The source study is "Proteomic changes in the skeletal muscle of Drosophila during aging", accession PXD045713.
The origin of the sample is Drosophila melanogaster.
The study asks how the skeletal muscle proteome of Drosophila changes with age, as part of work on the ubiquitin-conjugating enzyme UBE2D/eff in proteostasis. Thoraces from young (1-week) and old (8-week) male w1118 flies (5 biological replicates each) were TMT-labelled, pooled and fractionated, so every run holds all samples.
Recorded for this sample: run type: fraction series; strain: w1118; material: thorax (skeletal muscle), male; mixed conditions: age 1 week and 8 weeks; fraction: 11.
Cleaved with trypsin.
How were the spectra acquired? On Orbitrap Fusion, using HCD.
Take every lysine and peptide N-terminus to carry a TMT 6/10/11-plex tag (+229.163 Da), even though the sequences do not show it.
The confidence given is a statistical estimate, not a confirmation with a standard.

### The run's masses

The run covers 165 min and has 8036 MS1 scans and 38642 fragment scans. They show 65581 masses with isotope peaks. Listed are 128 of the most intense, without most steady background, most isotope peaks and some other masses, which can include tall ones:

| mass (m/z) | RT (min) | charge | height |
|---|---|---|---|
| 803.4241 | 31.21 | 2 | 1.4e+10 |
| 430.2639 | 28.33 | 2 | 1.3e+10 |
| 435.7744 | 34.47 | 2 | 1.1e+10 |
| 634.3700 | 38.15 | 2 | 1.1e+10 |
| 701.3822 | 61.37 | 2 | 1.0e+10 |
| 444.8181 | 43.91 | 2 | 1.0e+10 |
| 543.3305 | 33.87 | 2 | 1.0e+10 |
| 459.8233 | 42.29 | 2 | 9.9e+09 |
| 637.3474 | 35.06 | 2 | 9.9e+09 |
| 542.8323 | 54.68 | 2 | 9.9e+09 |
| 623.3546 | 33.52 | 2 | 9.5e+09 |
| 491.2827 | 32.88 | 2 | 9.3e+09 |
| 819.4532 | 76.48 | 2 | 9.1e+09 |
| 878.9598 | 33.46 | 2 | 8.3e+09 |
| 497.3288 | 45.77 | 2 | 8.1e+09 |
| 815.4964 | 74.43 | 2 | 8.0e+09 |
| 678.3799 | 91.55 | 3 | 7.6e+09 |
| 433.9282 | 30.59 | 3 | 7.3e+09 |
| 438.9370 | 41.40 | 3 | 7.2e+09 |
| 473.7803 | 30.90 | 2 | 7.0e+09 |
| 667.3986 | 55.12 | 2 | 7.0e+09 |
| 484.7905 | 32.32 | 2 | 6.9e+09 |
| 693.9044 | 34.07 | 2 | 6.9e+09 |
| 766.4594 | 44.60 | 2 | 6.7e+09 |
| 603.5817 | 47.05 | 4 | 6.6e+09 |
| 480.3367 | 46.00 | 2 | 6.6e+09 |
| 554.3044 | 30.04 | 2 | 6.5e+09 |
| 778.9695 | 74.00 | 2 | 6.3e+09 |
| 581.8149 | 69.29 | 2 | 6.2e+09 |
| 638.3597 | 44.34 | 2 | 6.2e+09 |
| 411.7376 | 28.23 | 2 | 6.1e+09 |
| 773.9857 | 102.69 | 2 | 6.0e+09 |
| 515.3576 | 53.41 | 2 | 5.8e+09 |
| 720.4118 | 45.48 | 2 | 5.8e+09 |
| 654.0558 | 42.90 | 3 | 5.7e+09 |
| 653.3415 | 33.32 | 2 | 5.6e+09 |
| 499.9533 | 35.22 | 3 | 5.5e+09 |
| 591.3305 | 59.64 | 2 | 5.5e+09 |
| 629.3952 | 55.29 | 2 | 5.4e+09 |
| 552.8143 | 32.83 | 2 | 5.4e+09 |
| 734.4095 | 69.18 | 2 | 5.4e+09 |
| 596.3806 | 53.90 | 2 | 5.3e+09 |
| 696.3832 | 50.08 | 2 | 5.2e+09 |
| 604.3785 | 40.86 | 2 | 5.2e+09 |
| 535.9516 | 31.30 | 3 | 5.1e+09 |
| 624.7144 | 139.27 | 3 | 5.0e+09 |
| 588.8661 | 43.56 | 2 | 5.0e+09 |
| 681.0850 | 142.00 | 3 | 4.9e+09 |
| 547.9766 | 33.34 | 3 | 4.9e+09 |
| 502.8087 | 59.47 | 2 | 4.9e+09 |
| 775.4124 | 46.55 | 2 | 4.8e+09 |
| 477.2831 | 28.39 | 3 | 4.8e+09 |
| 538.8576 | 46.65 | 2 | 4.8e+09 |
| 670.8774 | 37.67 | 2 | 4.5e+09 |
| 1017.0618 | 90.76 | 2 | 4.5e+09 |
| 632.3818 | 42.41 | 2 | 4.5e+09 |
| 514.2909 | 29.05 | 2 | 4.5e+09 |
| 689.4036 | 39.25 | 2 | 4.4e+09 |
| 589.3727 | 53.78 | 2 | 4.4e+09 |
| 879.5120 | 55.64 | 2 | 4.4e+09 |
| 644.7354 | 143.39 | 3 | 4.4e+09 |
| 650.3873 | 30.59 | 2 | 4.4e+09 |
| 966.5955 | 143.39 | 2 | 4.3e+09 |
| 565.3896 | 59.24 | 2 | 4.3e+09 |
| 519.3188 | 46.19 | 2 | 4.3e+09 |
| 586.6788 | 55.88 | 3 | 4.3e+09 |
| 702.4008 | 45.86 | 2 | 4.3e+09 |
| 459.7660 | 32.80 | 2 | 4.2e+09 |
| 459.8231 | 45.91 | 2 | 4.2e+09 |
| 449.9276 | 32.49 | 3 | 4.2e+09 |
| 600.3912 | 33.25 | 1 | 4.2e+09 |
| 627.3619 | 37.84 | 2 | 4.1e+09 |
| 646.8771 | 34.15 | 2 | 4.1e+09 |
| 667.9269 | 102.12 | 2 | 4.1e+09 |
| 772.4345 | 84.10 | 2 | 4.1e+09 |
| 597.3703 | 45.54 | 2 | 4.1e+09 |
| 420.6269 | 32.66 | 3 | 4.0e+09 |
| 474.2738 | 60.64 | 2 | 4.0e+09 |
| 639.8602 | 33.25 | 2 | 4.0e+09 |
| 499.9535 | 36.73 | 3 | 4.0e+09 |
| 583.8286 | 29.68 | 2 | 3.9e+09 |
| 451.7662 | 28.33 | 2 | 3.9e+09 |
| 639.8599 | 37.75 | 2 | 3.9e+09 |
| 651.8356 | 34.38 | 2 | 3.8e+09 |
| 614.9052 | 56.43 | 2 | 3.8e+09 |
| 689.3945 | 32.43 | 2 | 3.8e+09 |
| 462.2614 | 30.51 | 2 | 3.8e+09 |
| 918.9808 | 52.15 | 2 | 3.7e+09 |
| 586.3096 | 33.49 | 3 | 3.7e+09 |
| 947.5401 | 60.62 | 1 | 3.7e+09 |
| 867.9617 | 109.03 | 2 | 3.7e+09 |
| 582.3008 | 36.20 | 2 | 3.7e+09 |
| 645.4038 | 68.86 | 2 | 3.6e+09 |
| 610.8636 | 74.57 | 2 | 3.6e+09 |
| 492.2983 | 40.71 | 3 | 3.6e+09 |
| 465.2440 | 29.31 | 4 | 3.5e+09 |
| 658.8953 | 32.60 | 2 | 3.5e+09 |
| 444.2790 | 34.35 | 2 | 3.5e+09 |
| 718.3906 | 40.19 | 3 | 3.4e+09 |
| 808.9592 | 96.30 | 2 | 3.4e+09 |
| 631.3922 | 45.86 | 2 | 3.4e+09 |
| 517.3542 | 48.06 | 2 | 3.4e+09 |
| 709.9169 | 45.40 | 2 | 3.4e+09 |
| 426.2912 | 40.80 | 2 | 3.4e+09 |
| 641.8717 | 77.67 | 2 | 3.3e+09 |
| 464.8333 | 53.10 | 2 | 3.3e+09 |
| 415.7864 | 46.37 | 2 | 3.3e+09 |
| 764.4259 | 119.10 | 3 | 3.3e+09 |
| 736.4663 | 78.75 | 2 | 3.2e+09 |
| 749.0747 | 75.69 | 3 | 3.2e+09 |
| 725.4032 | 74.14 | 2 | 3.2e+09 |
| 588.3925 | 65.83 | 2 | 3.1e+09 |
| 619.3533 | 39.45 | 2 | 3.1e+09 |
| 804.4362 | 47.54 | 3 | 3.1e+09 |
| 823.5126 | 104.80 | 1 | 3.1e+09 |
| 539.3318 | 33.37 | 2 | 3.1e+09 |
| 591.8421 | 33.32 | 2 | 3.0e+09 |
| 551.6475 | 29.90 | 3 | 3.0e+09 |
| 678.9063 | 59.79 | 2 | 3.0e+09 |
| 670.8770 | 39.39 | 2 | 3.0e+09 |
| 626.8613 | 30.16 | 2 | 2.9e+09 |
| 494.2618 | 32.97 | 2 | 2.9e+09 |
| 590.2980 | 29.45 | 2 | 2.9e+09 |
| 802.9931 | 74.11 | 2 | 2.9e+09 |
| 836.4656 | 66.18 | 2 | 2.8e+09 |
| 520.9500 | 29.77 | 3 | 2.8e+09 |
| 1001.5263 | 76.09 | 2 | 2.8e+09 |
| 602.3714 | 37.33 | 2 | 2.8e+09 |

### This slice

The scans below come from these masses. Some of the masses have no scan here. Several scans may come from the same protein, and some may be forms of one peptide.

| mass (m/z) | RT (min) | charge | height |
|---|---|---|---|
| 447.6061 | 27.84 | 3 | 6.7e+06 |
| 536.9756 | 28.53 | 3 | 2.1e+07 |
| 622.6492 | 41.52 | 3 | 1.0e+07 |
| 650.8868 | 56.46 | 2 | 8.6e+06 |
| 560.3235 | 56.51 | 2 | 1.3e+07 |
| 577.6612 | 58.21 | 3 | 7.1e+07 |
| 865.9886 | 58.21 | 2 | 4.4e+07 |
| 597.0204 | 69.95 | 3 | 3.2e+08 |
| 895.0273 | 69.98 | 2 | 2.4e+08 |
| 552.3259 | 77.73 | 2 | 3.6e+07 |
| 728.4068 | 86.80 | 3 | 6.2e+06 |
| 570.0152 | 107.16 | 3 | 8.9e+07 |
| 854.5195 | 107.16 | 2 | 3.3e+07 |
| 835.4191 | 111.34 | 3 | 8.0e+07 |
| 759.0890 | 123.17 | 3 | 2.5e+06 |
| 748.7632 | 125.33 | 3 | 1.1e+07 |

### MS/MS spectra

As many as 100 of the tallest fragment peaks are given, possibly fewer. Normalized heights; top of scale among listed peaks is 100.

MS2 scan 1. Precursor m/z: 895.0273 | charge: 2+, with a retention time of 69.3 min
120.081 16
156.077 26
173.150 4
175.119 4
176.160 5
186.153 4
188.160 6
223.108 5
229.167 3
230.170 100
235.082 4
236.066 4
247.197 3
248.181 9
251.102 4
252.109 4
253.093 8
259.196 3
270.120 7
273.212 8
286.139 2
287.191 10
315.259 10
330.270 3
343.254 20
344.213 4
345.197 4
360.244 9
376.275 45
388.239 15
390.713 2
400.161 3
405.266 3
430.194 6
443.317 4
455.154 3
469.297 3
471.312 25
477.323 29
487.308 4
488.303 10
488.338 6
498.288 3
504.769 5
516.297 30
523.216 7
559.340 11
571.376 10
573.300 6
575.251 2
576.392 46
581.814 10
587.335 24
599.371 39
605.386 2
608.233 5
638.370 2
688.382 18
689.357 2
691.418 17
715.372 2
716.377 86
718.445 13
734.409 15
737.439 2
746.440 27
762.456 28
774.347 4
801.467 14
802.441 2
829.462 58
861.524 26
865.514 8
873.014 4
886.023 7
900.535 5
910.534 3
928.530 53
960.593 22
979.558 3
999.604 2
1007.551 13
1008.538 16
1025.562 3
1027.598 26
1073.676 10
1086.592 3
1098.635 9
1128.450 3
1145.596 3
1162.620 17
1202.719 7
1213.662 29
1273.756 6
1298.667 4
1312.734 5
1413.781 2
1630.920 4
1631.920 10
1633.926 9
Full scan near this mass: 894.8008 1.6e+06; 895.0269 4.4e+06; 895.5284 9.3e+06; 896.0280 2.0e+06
Peptide call: GTQAEIVVADVTK
Assignment confidence: firm, 99%
Identified fragments:
* 230.170 = tag ion
* 716.377 = b_5
* 829.462 = b_6
* 928.530 = b_7
* 576.392 = y_3
* 376.275 = y_1
* 516.297 = b_3
* 477.323 = y_2
* 1213.662 = b_10
* 762.456 = y_5
* 1027.598 = b_8
* 861.524 = y_6
* 587.335 = b_4
* 960.593 = y_7
* 688.382 = a_5
* 691.418 = y_4
* 388.239 = b_2
* 801.467 = a_6
* 559.340 = a_4
* 1073.676 = y_8
* 287.191 = b_1
* 488.303 = a_3
* 1098.635 = b_9
* 360.244 = a_2
* 1202.719 = y_9
* 886.023 = prec-18^2
* 430.194 = int TQAE
* 1273.756 = y_10
* 900.535 = a_7
* 1312.734 = b_11
* 259.196 = a_1
* 498.288 = b_3-18
* 999.604 = a_8
* 1413.781 = b_12
* 286.139 = int VAD

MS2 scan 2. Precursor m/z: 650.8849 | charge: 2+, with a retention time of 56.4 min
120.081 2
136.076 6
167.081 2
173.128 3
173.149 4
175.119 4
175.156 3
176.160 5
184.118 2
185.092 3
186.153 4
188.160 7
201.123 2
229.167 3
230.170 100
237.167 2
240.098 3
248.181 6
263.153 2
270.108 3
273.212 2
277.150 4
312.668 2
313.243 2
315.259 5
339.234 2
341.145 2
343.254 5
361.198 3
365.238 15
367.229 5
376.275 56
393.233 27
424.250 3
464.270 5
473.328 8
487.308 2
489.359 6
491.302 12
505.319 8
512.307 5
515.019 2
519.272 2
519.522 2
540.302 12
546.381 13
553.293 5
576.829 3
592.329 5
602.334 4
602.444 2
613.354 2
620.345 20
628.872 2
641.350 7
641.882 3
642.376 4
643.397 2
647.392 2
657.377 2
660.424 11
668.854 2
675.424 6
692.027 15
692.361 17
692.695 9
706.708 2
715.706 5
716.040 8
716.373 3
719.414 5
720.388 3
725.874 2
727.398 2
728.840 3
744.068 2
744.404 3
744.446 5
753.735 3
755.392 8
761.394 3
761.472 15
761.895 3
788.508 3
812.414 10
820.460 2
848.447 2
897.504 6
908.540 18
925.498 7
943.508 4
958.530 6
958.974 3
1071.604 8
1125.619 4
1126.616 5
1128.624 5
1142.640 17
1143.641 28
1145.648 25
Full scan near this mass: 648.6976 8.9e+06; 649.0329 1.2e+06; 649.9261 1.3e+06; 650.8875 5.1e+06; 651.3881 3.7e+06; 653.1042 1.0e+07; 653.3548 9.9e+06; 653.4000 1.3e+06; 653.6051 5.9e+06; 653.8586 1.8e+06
Peptide call: YFTNGLK
Assignment confidence: firm, 99%
Identified fragments:
* 230.170 = tag ion
* 376.275 = y_1
* 393.233 = b_1
* 908.540 = y_6
* 365.238 = a_1
* 761.472 = y_5
* 546.381 = y_3
* 540.302 = b_2
* 660.424 = y_4
* 812.414 = b_5
* 755.392 = b_4
* 641.350 = b_3
* 925.498 = b_6
* 489.359 = y_2
* 136.076 = immonium Y
* 897.504 = a_6
* 512.307 = a_2
* 744.446 = y_5-17
* 642.376 = prec-17^2
* 641.882 = prec-18^2
* 643.397 = y_4-17
* 613.354 = a_3
* 120.081 = immonium F
* 727.398 = a_4

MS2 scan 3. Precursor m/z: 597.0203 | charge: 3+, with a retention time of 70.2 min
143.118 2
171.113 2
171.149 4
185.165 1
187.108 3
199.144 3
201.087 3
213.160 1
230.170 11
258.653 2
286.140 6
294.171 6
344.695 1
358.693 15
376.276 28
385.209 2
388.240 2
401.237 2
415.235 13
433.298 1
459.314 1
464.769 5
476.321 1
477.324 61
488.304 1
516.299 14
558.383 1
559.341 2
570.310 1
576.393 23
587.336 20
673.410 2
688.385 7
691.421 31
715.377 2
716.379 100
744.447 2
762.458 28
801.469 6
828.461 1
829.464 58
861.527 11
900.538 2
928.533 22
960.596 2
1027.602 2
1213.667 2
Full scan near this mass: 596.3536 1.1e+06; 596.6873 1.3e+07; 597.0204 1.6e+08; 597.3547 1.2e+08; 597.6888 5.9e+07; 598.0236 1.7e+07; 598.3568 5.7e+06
Same neutral mass as scan 1, in a different charge state. The peaks in common include that scan's b_10, y_1, y_2, y_3, y_4, y_5, y_6 and y_7.
Peptide call: GTQAEIVVADVTK
Assignment confidence: firm, 99%
Identified fragments:
* 716.379 = b_5
* 477.324 = y_2
* 829.464 = b_6
* 691.421 = y_4
* 376.276 = y_1
* 762.458 = y_5
* 576.393 = y_3
* 928.533 = b_7
* 587.336 = b_4
* 516.299 = b_3
* 861.527 = y_6
* 230.170 = tag ion
* 688.385 = a_5
* 286.140 = int VAD
* 801.469 = a_6
* 171.149 = int VV-28
* 199.144 = int VV
* 201.087 = int AE
* 171.113 = int VA
* 388.240 = b_2
* 559.341 = a_4
* 960.596 = y_7
* 744.447 = y_5-18
* 1213.667 = b_10
* 1027.602 = b_8
* 385.209 = int VVAD
* 900.538 = a_7
* 143.118 = int VA-28
* 673.410 = y_4-18
* 213.160 = int IV
* 459.314 = y_2-18
* 185.165 = int IV-28
* 570.310 = b_4-17
* 488.304 = a_3
* 558.383 = y_3-18

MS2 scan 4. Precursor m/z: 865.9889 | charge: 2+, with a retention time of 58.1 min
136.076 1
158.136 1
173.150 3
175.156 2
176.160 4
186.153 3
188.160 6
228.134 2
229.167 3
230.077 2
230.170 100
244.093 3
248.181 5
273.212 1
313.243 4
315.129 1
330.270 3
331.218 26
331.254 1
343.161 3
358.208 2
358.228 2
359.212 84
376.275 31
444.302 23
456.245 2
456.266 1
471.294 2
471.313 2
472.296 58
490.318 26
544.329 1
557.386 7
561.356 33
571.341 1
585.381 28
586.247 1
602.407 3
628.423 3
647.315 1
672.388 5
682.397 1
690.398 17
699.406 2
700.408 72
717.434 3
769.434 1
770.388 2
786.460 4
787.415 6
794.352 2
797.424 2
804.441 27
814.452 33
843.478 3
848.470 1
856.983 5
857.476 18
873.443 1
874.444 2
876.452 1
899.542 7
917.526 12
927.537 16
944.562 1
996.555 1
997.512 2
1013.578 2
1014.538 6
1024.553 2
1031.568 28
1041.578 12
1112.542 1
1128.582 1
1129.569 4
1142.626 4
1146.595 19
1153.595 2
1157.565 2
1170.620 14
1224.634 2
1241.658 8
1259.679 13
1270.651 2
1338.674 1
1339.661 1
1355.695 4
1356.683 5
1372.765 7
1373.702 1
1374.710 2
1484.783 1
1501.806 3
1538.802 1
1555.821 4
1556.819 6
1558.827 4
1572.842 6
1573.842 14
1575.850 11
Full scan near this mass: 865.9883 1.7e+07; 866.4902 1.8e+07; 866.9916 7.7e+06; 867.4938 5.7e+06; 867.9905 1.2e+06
Peptide call: EIIDNLNEANK
Assignment confidence: firm, 99%
Identified fragments:
* 230.170 = tag ion
* 359.212 = b_1
* 700.408 = b_4
* 472.296 = b_2
* 561.356 = y_3
* 814.452 = b_5
* 376.275 = y_1
* 1031.568 = y_7
* 585.381 = b_3
* 804.441 = y_5
* 490.318 = y_2
* 331.218 = a_1
* 444.302 = a_2
* 1146.595 = y_8
* 857.476 = prec-17^2
* 690.398 = y_4
* 927.537 = b_6
* 1170.620 = b_8
* 1259.679 = y_9
* 1041.578 = b_7
* 917.526 = y_6
* 1241.658 = b_9
* 899.542 = a_6
* 1372.765 = y_10
* 557.386 = a_3
* 1014.538 = y_7-17
* 787.415 = y_5-17
* 672.388 = y_4-18
* 856.983 = prec-18^2
* 1129.569 = y_8-17
* 1355.695 = b_10
* 786.460 = a_5
* 1142.626 = a_8
* 343.161 = int IDN
* 244.093 = int NE
* 1013.578 = a_7
* 1153.595 = b_8-17
* 1024.553 = b_7-17
* 230.077 = int DN
* 1224.634 = b_9-17
* 228.134 = int NL
* 456.245 = int IIDN
* 797.424 = b_5-17
* 1338.674 = b_10-17
* 682.397 = b_4-18
* 315.129 = int NEA
* 544.329 = y_3-17
* 1128.582 = y_8-18

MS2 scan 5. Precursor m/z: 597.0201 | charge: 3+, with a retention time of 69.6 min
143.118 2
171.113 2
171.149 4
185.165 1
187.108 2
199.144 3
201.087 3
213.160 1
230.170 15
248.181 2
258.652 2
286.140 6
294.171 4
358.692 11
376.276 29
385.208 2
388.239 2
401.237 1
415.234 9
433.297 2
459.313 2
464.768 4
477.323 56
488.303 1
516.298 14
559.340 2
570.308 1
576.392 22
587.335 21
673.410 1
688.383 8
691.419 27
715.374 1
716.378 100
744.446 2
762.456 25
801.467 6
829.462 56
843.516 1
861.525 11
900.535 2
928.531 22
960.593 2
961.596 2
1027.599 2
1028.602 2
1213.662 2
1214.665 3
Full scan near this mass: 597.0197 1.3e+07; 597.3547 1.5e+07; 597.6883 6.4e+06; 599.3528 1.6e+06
The same precursor as scan 3. The peaks in common include that scan's b_10, y_1, y_2, y_3, y_4, y_5, y_6 and y_7.
Peptide call: GTQAEIVVADVTK
Assignment confidence: firm, 99%
Identified fragments:
* 716.378 = b_5
* 477.323 = y_2
* 829.462 = b_6
* 376.276 = y_1
* 691.419 = y_4
* 762.456 = y_5
* 928.531 = b_7
* 576.392 = y_3
* 587.335 = b_4
* 230.170 = tag ion
* 516.298 = b_3
* 861.525 = y_6
* 688.383 = a_5
* 801.467 = a_6
* 286.140 = int VAD
* 171.149 = int VV-28
* 199.144 = int VV
* 201.087 = int AE
* 559.340 = a_4
* 388.239 = b_2
* 171.113 = int VA
* 961.596 = y_7 iso1
* 1028.602 = b_8 iso1
* 960.593 = y_7
* 744.446 = y_5-18
* 143.118 = int VA-28
* 1213.662 = b_10
* 385.208 = int VVAD
* 1027.599 = b_8
* 900.535 = a_7
* 459.313 = y_2-18
* 673.410 = y_4-18
* 213.160 = int IV
* 570.308 = b_4-17
* 488.303 = a_3
* 185.165 = int IV-28
* 843.516 = y_6-18

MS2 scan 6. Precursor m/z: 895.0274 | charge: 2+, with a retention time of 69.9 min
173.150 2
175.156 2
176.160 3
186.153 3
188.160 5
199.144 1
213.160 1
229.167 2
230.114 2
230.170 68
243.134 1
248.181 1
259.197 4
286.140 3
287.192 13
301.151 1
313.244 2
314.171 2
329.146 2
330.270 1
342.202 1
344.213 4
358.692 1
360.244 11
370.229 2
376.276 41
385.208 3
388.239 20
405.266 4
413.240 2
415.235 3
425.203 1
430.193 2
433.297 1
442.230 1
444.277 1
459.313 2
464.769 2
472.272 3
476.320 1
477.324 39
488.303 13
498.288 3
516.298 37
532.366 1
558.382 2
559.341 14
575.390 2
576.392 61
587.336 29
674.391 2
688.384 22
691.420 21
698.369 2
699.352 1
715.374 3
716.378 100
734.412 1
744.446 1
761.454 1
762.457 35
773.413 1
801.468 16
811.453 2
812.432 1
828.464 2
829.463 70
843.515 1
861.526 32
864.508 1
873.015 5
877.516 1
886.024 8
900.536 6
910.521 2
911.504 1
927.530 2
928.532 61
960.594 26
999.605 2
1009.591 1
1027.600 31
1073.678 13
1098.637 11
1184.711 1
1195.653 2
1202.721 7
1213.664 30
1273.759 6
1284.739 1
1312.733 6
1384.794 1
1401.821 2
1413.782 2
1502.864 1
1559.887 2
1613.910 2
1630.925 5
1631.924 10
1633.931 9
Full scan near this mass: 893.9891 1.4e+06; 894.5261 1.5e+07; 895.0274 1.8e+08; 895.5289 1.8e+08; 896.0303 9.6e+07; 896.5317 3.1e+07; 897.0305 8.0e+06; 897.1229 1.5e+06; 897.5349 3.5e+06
Same precursor as scan 1. The peaks in common include scan 1's y_3, y_4, y_5, y_6, y_7, y_8, y_9 and y_10.
Peptide call: GTQAEIVVADVTK
Assignment confidence: firm, 99%
Identified fragments:
* 716.378 = b_5
* 829.463 = b_6
* 230.170 = tag ion
* 576.392 = y_3
* 928.532 = b_7
* 376.276 = y_1
* 477.324 = y_2
* 516.298 = b_3
* 762.457 = y_5
* 861.526 = y_6
* 1027.600 = b_8
* 1213.664 = b_10
* 587.336 = b_4
* 960.594 = y_7
* 688.384 = a_5
* 691.420 = y_4
* 388.239 = b_2
* 801.468 = a_6
* 559.341 = a_4
* 488.303 = a_3
* 287.192 = b_1
* 1073.678 = y_8
* 1098.637 = b_9
* 360.244 = a_2
* 886.024 = prec-18^2
* 1202.721 = y_9
* 1273.759 = y_10
* 900.536 = a_7
* 1312.733 = b_11
* 259.197 = a_1
* 498.288 = b_3-18
* 286.140 = int VAD
* 385.208 = int VVAD
* 1413.782 = b_12
* 314.171 = int AEI
* 413.240 = int AEIV
* 698.369 = b_5-18
* 999.605 = a_8
* 910.521 = b_7-18
* 329.146 = int QAE
* 811.453 = b_6-18
* 430.193 = int TQAE
* 558.382 = y_3-18
* 230.114 = int TQ
* 1401.821 = y_11
* 459.313 = y_2-18
* 1195.653 = b_10-18
* 370.229 = b_2-18
* 674.391 = y_4-17
* 342.202 = int EIV
* 911.504 = b_7-17
* 1284.739 = a_11
* 199.144 = int VV
* 243.134 = int EI
* 1009.591 = b_8-18
* 1184.711 = y_9-18
* 699.352 = b_5-17
* 843.515 = y_6-18
* 744.446 = y_5-18
* 1384.794 = y_11-17
* 1502.864 = y_12
* 442.230 = int QAEI
* 213.160 = int IV
* 301.151 = int TQA
* 812.432 = b_6-17

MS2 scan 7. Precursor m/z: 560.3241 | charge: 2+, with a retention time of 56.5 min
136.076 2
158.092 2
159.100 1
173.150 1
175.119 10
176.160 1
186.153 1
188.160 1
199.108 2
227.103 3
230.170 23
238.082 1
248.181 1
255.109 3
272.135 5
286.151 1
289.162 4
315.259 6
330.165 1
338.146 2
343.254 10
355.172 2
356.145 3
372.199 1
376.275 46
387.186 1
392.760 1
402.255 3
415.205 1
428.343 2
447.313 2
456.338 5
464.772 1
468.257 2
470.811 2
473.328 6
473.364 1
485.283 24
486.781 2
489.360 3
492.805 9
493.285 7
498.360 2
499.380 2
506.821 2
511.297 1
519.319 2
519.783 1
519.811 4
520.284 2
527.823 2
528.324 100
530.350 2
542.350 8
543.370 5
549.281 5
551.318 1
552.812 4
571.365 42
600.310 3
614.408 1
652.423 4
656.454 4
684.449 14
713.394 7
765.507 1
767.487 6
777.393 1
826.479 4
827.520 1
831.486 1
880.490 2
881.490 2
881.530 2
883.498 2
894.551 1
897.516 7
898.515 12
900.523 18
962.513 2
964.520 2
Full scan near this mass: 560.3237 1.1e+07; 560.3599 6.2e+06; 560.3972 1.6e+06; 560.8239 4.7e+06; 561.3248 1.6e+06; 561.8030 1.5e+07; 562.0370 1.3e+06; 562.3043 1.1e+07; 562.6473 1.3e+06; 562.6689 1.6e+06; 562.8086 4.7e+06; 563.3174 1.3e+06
Peptide call: LLDLM[+15.9949]NR
Assignment confidence: firm, 98%
Identified fragments:
* 528.324 = prec-64^2
* 571.365 = b_3
* 485.283 = y_4-64
* 230.170 = tag ion
* 684.449 = b_4
* 343.254 = b_1
* 175.119 = y_1
* 713.394 = y_6-64
* 315.259 = a_1
* 767.487 = b_5-64
* 456.338 = b_2
* 272.135 = y_2-17
* 543.370 = a_3
* 549.281 = y_4
* 656.454 = a_4
* 289.162 = y_2
* 600.310 = y_5-64
* 158.092 = y_1-17
* 881.530 = b_6-64
* 428.343 = a_2
* 551.318 = prec-18^2
* 831.486 = b_5
* 777.393 = y_6
* 372.199 = y_3-64

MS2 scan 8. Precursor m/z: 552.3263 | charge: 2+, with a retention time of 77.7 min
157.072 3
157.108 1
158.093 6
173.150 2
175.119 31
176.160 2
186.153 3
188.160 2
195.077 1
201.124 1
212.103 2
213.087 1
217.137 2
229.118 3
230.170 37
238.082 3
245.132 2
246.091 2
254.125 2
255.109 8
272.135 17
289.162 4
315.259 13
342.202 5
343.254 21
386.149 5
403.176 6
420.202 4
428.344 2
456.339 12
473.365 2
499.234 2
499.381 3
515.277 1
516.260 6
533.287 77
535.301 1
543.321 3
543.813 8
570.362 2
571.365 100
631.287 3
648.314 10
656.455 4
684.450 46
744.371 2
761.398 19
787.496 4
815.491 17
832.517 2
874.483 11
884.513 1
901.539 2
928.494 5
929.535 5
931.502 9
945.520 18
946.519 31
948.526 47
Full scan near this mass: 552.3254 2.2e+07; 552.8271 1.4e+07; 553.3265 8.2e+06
Compared with scan 7, this peptide measures about 16.00 Da lighter. Recurring here: scan 7's b_1, b_2, b_3, b_4, y_1 and y_2. Moved by the same mass: that scan's b_5 to 815.491, y_4 to 533.287, y_6 to 761.398.
Peptide call: LLDLMNR
Assignment confidence: firm, 99%
Identified fragments:
* 571.365 = b_3
* 533.287 = y_4
* 684.450 = b_4
* 230.170 = tag ion
* 175.119 = y_1
* 343.254 = b_1
* 761.398 = y_6
* 272.135 = y_2-17
* 815.491 = b_5
* 315.259 = a_1
* 456.339 = b_2
* 648.314 = y_5
* 543.813 = prec-17^2
* 158.093 = y_1-17
* 516.260 = y_4-17
* 403.176 = y_3-17
* 342.202 = int LDL
* 929.535 = b_6
* 289.162 = y_2
* 656.455 = a_4
* 420.202 = y_3
* 787.496 = a_5
* 631.287 = y_5-17
* 543.321 = prec-18^2
* 229.118 = int LD
* 246.091 = int MN
* 901.539 = a_6
* 217.137 = int LM-28
* 428.344 = a_2
* 744.371 = y_6-17
* 245.132 = int LM
* 515.277 = y_4-18
* 157.108 = y_1-18
* 201.124 = int LD-28

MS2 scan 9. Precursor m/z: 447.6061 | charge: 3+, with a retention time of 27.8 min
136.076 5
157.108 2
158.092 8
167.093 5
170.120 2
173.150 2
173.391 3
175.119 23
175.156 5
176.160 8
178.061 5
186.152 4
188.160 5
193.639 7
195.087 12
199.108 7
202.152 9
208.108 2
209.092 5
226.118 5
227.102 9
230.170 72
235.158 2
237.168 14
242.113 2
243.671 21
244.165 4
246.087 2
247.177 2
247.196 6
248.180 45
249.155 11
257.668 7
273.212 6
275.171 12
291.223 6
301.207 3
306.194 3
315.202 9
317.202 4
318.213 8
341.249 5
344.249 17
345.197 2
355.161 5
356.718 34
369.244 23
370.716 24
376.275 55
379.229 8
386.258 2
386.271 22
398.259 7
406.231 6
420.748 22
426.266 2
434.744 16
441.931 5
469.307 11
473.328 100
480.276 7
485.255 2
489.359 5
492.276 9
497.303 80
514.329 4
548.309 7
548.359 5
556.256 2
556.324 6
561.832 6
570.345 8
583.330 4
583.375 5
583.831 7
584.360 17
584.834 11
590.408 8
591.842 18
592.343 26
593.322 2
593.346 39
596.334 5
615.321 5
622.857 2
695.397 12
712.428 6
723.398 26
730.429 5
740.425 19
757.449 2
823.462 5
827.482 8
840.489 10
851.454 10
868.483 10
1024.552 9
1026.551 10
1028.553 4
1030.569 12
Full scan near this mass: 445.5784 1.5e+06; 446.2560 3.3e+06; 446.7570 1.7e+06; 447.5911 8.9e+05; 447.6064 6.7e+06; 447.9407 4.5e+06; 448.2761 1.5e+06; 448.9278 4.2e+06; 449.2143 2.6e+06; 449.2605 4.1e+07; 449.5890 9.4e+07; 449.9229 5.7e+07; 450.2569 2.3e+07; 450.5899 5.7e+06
Peptide call: RQPEQPK
Assignment confidence: firm, 99%
Identified fragments:
* 473.328 = y_2
* 497.303 = b_2-17
* 230.170 = tag ion
* 376.275 = y_1
* 723.398 = b_4-17
* 370.716 = b_4^2
* 386.271 = b_1
* 740.425 = b_4
* 584.360 = y_3-17
* 434.744 = b_5^2
* 237.168 = y_2^2
* 249.155 = b_2-17^2
* 868.483 = b_5
* 840.489 = a_5
* 851.454 = b_5-17
* 227.102 = int PE
* 827.482 = y_5
* 257.668 = b_2^2
* 193.639 = b_1^2
* 199.108 = int PE-28
* 712.428 = a_4
* 583.375 = y_3-18
* 441.931 = prec-17^3
* 209.092 = int PE-18
* 730.429 = y_4
* 226.118 = int QP
* 355.161 = int QPE
* 514.329 = b_2
* 306.194 = b_3^2

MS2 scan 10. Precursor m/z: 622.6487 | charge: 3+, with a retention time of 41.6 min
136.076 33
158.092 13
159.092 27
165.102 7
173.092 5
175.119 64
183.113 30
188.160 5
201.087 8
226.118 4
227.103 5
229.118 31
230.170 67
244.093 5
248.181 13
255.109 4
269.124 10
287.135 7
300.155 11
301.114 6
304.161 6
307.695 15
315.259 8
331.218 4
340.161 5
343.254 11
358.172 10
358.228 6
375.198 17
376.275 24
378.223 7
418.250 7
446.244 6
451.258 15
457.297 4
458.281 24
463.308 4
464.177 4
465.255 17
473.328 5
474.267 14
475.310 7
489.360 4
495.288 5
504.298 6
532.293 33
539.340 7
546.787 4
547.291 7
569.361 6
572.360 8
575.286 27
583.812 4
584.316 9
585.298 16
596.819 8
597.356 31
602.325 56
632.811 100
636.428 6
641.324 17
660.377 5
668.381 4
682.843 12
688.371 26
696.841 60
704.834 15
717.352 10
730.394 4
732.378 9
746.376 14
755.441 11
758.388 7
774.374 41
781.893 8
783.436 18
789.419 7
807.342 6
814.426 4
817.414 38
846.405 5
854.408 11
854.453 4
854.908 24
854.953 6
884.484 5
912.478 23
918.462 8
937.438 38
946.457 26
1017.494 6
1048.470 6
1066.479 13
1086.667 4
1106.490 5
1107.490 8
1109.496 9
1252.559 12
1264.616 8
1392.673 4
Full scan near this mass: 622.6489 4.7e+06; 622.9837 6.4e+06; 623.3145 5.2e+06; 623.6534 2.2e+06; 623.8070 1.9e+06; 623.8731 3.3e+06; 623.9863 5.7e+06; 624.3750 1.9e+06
Peptide call: IDRWEYGDQVAER
Assignment confidence: firm, 99%
Identified fragments:
* 632.811 = b_8^2
* 230.170 = tag ion
* 175.119 = y_1
* 696.841 = b_9^2
* 602.325 = y_5
* 774.374 = y_7
* 937.438 = y_8
* 136.076 = immonium Y
* 597.356 = b_3-17
* 159.092 = immonium W
* 458.281 = b_2
* 912.478 = b_5-17
* 783.436 = b_4-17
* 465.255 = b_5^2
* 375.198 = y_3
* 585.298 = y_5-17
* 704.834 = y_11^2
* 307.695 = b_3^2
* 746.376 = b_10^2
* 474.267 = y_4
* 1066.479 = y_9
* 158.092 = y_1-17
* 1252.559 = y_10
* 300.155 = int VAE
* 343.254 = b_1
* 717.352 = y_6
* 358.172 = y_3-17
* 584.316 = y_5-18
* 781.893 = b_11^2
* 315.259 = a_1
* 201.087 = int AE
* 1264.616 = b_8
* 287.135 = y_2-17
* 1048.470 = y_9-18
* 301.114 = int GDQ
* 304.161 = y_2
* 244.093 = int DQ
* 173.092 = int AE-28
* 546.787 = b_6^2
* 464.177 = int YGDQ
* 1392.673 = b_9

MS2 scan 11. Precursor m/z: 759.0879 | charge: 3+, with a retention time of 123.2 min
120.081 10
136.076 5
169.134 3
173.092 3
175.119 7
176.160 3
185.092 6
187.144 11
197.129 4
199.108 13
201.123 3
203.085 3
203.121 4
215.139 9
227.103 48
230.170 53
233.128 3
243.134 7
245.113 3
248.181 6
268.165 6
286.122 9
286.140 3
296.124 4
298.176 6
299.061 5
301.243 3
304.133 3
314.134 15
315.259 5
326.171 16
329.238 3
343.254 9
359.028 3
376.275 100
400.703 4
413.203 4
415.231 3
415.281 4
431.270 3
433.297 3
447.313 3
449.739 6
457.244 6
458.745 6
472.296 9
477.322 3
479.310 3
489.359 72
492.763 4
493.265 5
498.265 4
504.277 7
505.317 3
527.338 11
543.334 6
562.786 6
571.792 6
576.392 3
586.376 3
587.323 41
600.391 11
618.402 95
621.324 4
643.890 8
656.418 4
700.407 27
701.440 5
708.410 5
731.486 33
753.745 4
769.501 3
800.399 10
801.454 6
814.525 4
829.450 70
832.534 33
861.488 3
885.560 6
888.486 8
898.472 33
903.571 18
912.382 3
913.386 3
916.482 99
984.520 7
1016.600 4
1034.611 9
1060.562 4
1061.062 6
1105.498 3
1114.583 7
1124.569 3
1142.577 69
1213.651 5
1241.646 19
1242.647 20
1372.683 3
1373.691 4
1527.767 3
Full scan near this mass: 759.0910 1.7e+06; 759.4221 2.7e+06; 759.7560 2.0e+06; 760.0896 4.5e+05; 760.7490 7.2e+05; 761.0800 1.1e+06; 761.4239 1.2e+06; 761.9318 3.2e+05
Peptide call: LEDLESPEVMATIELK
Assignment confidence: firm, 99%
Identified fragments:
* 376.275 = y_1
* 916.482 = b_6
* 618.402 = y_3
* 489.359 = y_2
* 829.450 = b_5
* 1142.577 = b_8
* 230.170 = tag ion
* 227.103 = int PE
* 587.323 = b_3
* 731.486 = y_4
* 898.472 = b_6-18
* 832.534 = y_5
* 700.407 = b_4
* 1242.647 = b_9 iso1
* 1241.646 = b_9
* 903.571 = y_6
* 326.171 = int PEV
* 314.134 = int ESP
* 199.108 = int PE-28
* 600.391 = y_3-18
* 187.144 = int TI-28
* 1034.611 = y_7
* 343.254 = b_1
* 472.296 = b_2
* 215.139 = int TI
* 286.122 = int MAT-18
* 888.486 = a_6
* 243.134 = int LE
* 1114.583 = a_8
* 885.560 = y_6-18
* 185.092 = int SP
* 801.454 = a_5
* 1213.651 = a_9
* 315.259 = a_1
* 296.124 = int ESP-18
* 1016.600 = y_7-18
* 1373.691 = b_10 iso1
* 413.203 = int SPEV
* 197.129 = int TI-18
* 814.525 = y_5-18
* 203.085 = int MA
* 1372.683 = b_10
* 173.092 = int AT
* 304.133 = int MAT
* 1124.569 = b_8-18

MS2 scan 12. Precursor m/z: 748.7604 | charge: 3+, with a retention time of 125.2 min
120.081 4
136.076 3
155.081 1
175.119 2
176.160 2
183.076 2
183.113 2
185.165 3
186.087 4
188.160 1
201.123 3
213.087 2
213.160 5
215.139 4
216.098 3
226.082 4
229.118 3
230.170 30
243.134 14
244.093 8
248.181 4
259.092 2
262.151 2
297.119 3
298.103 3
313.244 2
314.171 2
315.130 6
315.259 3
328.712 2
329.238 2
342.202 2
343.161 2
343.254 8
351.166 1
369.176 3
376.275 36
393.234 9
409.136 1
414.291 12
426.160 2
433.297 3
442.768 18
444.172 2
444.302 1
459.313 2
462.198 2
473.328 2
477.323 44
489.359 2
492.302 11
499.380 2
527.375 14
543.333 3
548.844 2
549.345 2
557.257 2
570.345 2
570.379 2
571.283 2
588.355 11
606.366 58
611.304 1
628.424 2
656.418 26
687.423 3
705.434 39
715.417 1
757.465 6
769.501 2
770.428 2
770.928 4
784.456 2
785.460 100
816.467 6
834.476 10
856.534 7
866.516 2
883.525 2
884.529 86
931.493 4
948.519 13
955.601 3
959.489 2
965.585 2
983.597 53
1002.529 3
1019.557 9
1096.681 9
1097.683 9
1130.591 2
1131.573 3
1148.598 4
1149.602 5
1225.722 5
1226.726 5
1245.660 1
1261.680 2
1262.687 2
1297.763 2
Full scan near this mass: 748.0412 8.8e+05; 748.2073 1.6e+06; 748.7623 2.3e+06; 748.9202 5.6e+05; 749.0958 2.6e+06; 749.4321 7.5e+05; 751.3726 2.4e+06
Peptide call: LALEEVVLEANEVETK
Assignment confidence: firm, 99%
Identified fragments:
* 785.460 = b_5
* 884.529 = b_6
* 606.366 = y_3
* 983.597 = b_7
* 477.323 = y_2
* 705.434 = y_4
* 376.275 = y_1
* 230.170 = tag ion
* 656.418 = b_4
* 527.375 = b_3
* 243.134 = int LE
* 948.519 = y_6
* 414.291 = b_2
* 588.355 = y_3-18
* 834.476 = y_5
* 1019.557 = y_7
* 1097.683 = b_8 iso1
* 1096.681 = b_8
* 343.254 = b_1
* 244.093 = int NE
* 856.534 = a_6
* 757.465 = a_5
* 315.130 = int EAN
* 816.467 = y_5-18
* 1226.726 = b_9 iso1
* 213.160 = int VL
* 1149.602 = y_8 iso1
* 1225.722 = b_9
* 1148.598 = y_8
* 931.493 = y_6-17
* 186.087 = int AN
* 215.139 = int LE-28
* 226.082 = int NE-18
* 1002.529 = y_7-17
* 185.165 = int VL-28
* 315.259 = a_1
* 229.118 = int EV
* 1131.573 = y_8-17
* 297.119 = int EAN-18
* 201.123 = int EV-28
* 955.601 = a_7
* 687.423 = y_4-18
* 216.098 = int NE-28
* 1262.687 = y_9 iso1
* 444.172 = int EANE
* 314.171 = int ALE
* 459.313 = y_2-18
* 1261.680 = y_9
* 628.424 = a_4
* 965.585 = b_7-18
* 343.161 = int NEV
* 342.202 = int VLE
* 259.092 = int EE
* 866.516 = b_6-18
* 499.380 = a_3
* 1130.591 = y_8-18

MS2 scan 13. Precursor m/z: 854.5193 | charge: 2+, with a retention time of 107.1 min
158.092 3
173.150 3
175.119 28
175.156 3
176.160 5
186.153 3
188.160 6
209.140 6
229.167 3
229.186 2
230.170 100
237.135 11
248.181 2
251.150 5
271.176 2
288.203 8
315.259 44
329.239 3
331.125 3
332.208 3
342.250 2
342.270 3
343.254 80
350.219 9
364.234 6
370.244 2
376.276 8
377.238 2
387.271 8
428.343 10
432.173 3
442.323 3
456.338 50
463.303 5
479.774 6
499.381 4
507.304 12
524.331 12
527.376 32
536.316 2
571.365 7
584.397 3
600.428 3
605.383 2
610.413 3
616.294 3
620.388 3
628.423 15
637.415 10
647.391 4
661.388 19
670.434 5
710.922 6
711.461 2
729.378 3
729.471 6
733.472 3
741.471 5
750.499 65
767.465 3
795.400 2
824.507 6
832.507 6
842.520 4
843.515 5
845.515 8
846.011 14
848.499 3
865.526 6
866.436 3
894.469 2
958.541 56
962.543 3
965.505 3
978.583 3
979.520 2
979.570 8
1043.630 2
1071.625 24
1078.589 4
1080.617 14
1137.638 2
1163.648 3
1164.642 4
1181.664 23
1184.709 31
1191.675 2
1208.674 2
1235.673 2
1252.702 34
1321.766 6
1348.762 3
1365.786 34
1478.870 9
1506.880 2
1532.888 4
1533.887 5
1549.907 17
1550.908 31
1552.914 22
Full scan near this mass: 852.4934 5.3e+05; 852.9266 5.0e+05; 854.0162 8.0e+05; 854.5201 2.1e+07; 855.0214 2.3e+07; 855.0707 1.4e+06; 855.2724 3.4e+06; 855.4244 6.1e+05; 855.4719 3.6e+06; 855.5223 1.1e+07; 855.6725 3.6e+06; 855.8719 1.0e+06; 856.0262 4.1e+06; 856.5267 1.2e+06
Peptide call: LLATTNDILHVIR
Assignment confidence: firm, 99%
Identified fragments:
* 230.170 = tag ion
* 343.254 = b_1
* 750.499 = y_6
* 958.541 = b_7
* 456.338 = b_2
* 315.259 = a_1
* 1365.786 = y_12
* 1252.702 = y_11
* 527.376 = b_3
* 1184.709 = b_9
* 175.119 = y_1
* 1071.625 = b_8
* 1181.664 = y_10
* 661.388 = b_10^2
* 628.423 = b_4
* 846.011 = prec-17^2
* 1080.617 = y_9
* 524.331 = y_4
* 507.304 = y_4-17
* 237.135 = int HV
* 637.415 = y_5
* 428.343 = a_2
* 350.219 = int LHV
* 288.203 = y_2
* 387.271 = y_3
* 845.515 = prec-18^2
* 979.570 = y_8
* 209.140 = int HV-28
* 710.922 = b_11^2
* 865.526 = y_7
* 1321.766 = b_10
* 364.234 = int ILH
* 729.471 = b_5
* 463.303 = int ILHV
* 251.150 = int LH
* 843.515 = b_6
* 499.381 = a_3
* 1164.642 = y_10-17
* 848.499 = y_7-17
* 432.173 = int TTND
* 733.472 = y_6-17
* 1348.762 = y_12-17
* 620.388 = y_5-17
* 767.465 = b_12^2
* 962.543 = y_8-17
* 331.125 = int TND
* 600.428 = a_4
* 1163.648 = y_10-18
* 158.092 = y_1-17
* 610.413 = b_4-18
* 271.176 = y_2-17
* 711.461 = b_5-18
* 1235.673 = y_11-17
* 1043.630 = a_8
* 370.244 = y_3-17

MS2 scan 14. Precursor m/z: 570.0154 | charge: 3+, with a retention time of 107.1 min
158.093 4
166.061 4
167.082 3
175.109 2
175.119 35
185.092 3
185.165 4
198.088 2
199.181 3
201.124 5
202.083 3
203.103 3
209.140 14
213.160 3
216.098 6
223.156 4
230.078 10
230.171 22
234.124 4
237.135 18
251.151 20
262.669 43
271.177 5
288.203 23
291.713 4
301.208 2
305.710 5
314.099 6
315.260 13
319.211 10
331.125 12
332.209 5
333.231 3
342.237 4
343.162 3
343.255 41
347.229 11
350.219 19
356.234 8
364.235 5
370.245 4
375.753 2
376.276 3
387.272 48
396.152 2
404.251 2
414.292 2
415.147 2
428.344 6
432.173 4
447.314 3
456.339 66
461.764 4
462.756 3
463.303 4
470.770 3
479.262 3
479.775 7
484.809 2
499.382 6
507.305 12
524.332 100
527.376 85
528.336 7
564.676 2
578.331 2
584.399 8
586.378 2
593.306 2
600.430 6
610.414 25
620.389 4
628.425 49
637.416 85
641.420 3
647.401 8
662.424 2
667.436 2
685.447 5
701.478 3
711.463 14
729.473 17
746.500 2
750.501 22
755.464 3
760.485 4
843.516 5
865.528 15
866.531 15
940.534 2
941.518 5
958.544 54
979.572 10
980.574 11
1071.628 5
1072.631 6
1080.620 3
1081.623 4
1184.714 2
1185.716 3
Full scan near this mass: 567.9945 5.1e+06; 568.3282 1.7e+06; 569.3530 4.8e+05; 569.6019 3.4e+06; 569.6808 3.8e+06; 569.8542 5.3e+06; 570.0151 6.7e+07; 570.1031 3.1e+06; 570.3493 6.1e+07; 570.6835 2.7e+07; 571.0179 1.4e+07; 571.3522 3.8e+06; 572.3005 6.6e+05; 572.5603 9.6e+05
The same neutral mass as scan 13, at another charge and at about the same time. The peaks in common include scan 13's y_2, y_3, y_4, y_5, y_6, y_7, y_8 and y_9.
Peptide call: LLATTNDILHVIR
Assignment confidence: firm, 99%
Identified fragments:
* 524.332 = y_4
* 637.416 = y_5
* 527.376 = b_3
* 456.339 = b_2
* 958.544 = b_7
* 628.425 = b_4
* 387.272 = y_3
* 262.669 = y_4^2
* 343.255 = b_1
* 175.119 = y_1
* 610.414 = b_4-18
* 288.203 = y_2
* 230.171 = tag ion
* 750.501 = y_6
* 251.151 = int LH
* 350.219 = int LHV
* 237.135 = int HV
* 729.473 = b_5
* 866.531 = y_7 iso1
* 865.528 = y_7
* 209.140 = int HV-28
* 711.463 = b_5-18
* 315.260 = a_1
* 331.125 = int TND
* 507.305 = y_4-17
* 980.574 = y_8 iso1
* 979.572 = y_8
* 319.211 = y_5^2
* 230.078 = int ND
* 216.098 = int TN
* 1072.631 = b_8 iso1
* 600.430 = a_4
* 499.382 = a_3
* 428.344 = a_2
* 843.516 = b_6
* 271.177 = y_2-17
* 941.518 = b_7-17
* 1071.628 = b_8
* 364.235 = int ILH
* 620.389 = y_5-17
* 463.303 = int ILHV
* 370.245 = y_3-17
* 1081.623 = y_9 iso1
* 223.156 = int LH-28
* 432.173 = int TTND
* 185.165 = int VI-28
* 158.093 = y_1-17
* 185.092 = int TT-18
* 1080.620 = y_9
* 1185.716 = b_9 iso1
* 479.262 = int DILH
* 213.160 = int VI
* 343.162 = int NDI
* 701.478 = a_5
* 203.103 = int TT
* 202.083 = int ND-28
* 375.753 = y_6^2
* 1184.714 = b_9
* 940.534 = b_7-18
* 198.088 = int TN-18
* 175.109 = int TT-28

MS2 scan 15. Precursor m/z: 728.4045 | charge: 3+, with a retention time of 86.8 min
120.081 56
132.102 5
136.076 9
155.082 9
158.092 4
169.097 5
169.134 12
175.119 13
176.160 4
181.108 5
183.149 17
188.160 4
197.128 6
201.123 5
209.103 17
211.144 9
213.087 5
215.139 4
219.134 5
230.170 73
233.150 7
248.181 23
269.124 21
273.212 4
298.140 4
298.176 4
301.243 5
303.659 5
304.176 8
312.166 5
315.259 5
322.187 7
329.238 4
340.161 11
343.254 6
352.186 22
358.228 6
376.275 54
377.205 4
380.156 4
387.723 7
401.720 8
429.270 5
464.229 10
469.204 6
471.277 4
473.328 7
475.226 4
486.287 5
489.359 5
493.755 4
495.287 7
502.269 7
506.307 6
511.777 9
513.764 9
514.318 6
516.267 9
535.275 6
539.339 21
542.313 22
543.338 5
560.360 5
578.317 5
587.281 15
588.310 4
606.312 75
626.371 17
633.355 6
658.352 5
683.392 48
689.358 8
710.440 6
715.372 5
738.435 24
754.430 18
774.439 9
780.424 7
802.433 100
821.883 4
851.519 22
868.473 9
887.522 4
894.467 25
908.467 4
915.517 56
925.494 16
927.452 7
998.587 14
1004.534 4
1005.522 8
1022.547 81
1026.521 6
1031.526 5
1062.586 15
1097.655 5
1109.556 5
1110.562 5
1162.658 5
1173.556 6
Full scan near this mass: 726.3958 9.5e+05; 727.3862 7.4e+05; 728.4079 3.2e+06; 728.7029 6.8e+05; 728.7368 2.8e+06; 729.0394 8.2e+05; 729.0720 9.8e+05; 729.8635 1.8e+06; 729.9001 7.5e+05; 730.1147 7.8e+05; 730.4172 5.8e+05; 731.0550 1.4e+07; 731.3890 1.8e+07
Peptide call: M[+15.9949]TGAPVIFVPGNAGSYK
Assignment confidence: firm, 99%
Identified fragments:
* 802.433 = b_6
* 1022.547 = y_8
* 606.312 = b_4
* 230.170 = tag ion
* 915.517 = b_7
* 120.081 = immonium F
* 376.275 = y_1
* 683.392 = y_4
* 738.435 = b_6-64
* 851.519 = b_7-64
* 542.313 = b_4-64
* 269.124 = int PGN
* 539.339 = y_2
* 754.430 = y_5
* 626.371 = y_3
* 925.494 = y_7
* 1062.586 = b_8
* 998.587 = b_8-64
* 169.134 = int PV-28
* 340.161 = int PGNA
* 155.082 = int PG
* 511.777 = y_8^2
* 774.439 = a_6
* 136.076 = immonium Y
* 868.473 = y_6
* 1005.522 = y_8-17
* 197.128 = int PV
* 535.275 = b_3
* 578.317 = a_4
* 1097.655 = b_9-64
* 169.097 = int AP
* 1004.534 = y_8-18
* 887.522 = a_7
* 377.205 = b_1
* 471.277 = b_3-64
* 908.467 = y_7-17

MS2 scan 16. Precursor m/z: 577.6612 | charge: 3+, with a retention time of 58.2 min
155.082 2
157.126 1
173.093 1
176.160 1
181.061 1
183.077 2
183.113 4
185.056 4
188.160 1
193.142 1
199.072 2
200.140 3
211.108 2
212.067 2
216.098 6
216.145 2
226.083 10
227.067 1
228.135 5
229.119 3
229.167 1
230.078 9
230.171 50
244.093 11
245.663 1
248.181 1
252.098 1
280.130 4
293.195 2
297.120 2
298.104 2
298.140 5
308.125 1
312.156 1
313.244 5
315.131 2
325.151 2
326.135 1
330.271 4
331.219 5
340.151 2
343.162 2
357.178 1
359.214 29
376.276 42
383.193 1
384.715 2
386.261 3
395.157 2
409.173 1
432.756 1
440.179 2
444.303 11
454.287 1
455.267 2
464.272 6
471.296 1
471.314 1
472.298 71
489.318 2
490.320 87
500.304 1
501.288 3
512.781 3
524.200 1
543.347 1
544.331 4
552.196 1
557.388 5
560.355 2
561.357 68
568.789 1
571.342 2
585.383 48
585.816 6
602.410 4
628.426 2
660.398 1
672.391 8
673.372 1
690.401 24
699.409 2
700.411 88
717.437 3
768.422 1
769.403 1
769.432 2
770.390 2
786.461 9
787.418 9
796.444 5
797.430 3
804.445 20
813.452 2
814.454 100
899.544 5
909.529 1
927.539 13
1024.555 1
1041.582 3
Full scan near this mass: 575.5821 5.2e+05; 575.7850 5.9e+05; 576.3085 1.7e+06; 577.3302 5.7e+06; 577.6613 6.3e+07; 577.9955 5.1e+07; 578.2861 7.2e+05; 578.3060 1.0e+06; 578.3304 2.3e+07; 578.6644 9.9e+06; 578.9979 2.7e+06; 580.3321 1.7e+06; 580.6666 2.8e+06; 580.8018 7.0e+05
Same neutral mass as scan 4, at another charge and at about the same time. Recurring here: that scan's b_5, b_6, b_7, y_1, y_2, y_3, y_4 and y_5.
Peptide call: EIIDNLNEANK
Assignment confidence: firm, 99%
Identified fragments:
* 814.454 = b_5
* 700.411 = b_4
* 490.320 = y_2
* 472.298 = b_2
* 561.357 = y_3
* 230.171 = tag ion
* 585.383 = b_3
* 376.276 = y_1
* 359.214 = b_1
* 690.401 = y_4
* 804.445 = y_5
* 927.539 = b_6
* 244.093 = int NE
* 444.303 = a_2
* 226.083 = int NE-18
* 230.078 = int DN
* 786.461 = a_5
* 787.418 = y_5-17
* 672.391 = y_4-18
* 216.098 = int NE-28
* 228.135 = int NL
* 899.544 = a_6
* 796.444 = b_5-18
* 557.388 = a_3
* 331.219 = a_1
* 544.331 = y_3-17
* 200.140 = int NL-28
* 797.430 = b_5-17
* 229.119 = int ID
* 1041.582 = b_7
* 315.131 = int NEA
* 343.162 = int IDN
* 297.120 = int NEA-18
* 543.347 = y_3-18
* 1024.555 = b_7-17
* 245.663 = y_2^2
* 454.287 = b_2-18
* 357.178 = int LNE
* 909.529 = b_6-18
* 673.372 = y_4-17

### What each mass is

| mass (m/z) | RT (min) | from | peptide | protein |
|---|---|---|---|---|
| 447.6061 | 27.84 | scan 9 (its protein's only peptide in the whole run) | RQPEQPK | RpL21 (rests on one peptide) |
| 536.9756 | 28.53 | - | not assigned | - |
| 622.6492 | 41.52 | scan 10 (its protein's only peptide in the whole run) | IDRWEYGDQVAER | Diap2 (rests on one peptide) |
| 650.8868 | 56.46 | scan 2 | YFTNGLK | PGAP1 |
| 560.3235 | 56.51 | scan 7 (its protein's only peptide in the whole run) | LLDLM[+15.9949]NR | Cyp305a1 (rests on one peptide) |
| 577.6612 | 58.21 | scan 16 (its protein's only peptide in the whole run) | EIIDNLNEANK | Nup62 (rests on one peptide) |
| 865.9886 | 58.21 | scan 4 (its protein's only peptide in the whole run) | EIIDNLNEANK | Nup62 (rests on one peptide) |
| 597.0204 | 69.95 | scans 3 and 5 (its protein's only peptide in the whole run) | GTQAEIVVADVTK | RH05486p (Q5BII6) (rests on one peptide) |
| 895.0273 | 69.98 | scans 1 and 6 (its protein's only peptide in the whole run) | GTQAEIVVADVTK | RH05486p (Q5BII6) (rests on one peptide) |
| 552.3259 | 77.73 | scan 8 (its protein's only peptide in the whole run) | LLDLMNR | Cyp305a1 (rests on one peptide) |
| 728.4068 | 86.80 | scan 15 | M[+15.9949]TGAPVIFVPGNAGSYK | PGAP1 |
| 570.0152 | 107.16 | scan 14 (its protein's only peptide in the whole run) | LLATTNDILHVIR | RE10908p (Q5BIA9) (rests on one peptide) |
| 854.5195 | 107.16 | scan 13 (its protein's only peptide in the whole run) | LLATTNDILHVIR | RE10908p (Q5BIA9) (rests on one peptide) |
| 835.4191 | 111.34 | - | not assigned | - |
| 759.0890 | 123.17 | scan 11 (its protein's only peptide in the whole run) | LEDLESPEVMATIELK | Patr-1 (rests on one peptide) |
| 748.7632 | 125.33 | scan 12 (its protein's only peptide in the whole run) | LALEEVVLEANEVETK | Dysb (rests on one peptide) |

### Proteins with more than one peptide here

- Scans 2 and 15: 2 peptides of GPI inositol-deacylase (PGAP1, Q9W495). These scans cover residues 80-96 and 381-387 of its 980 residues.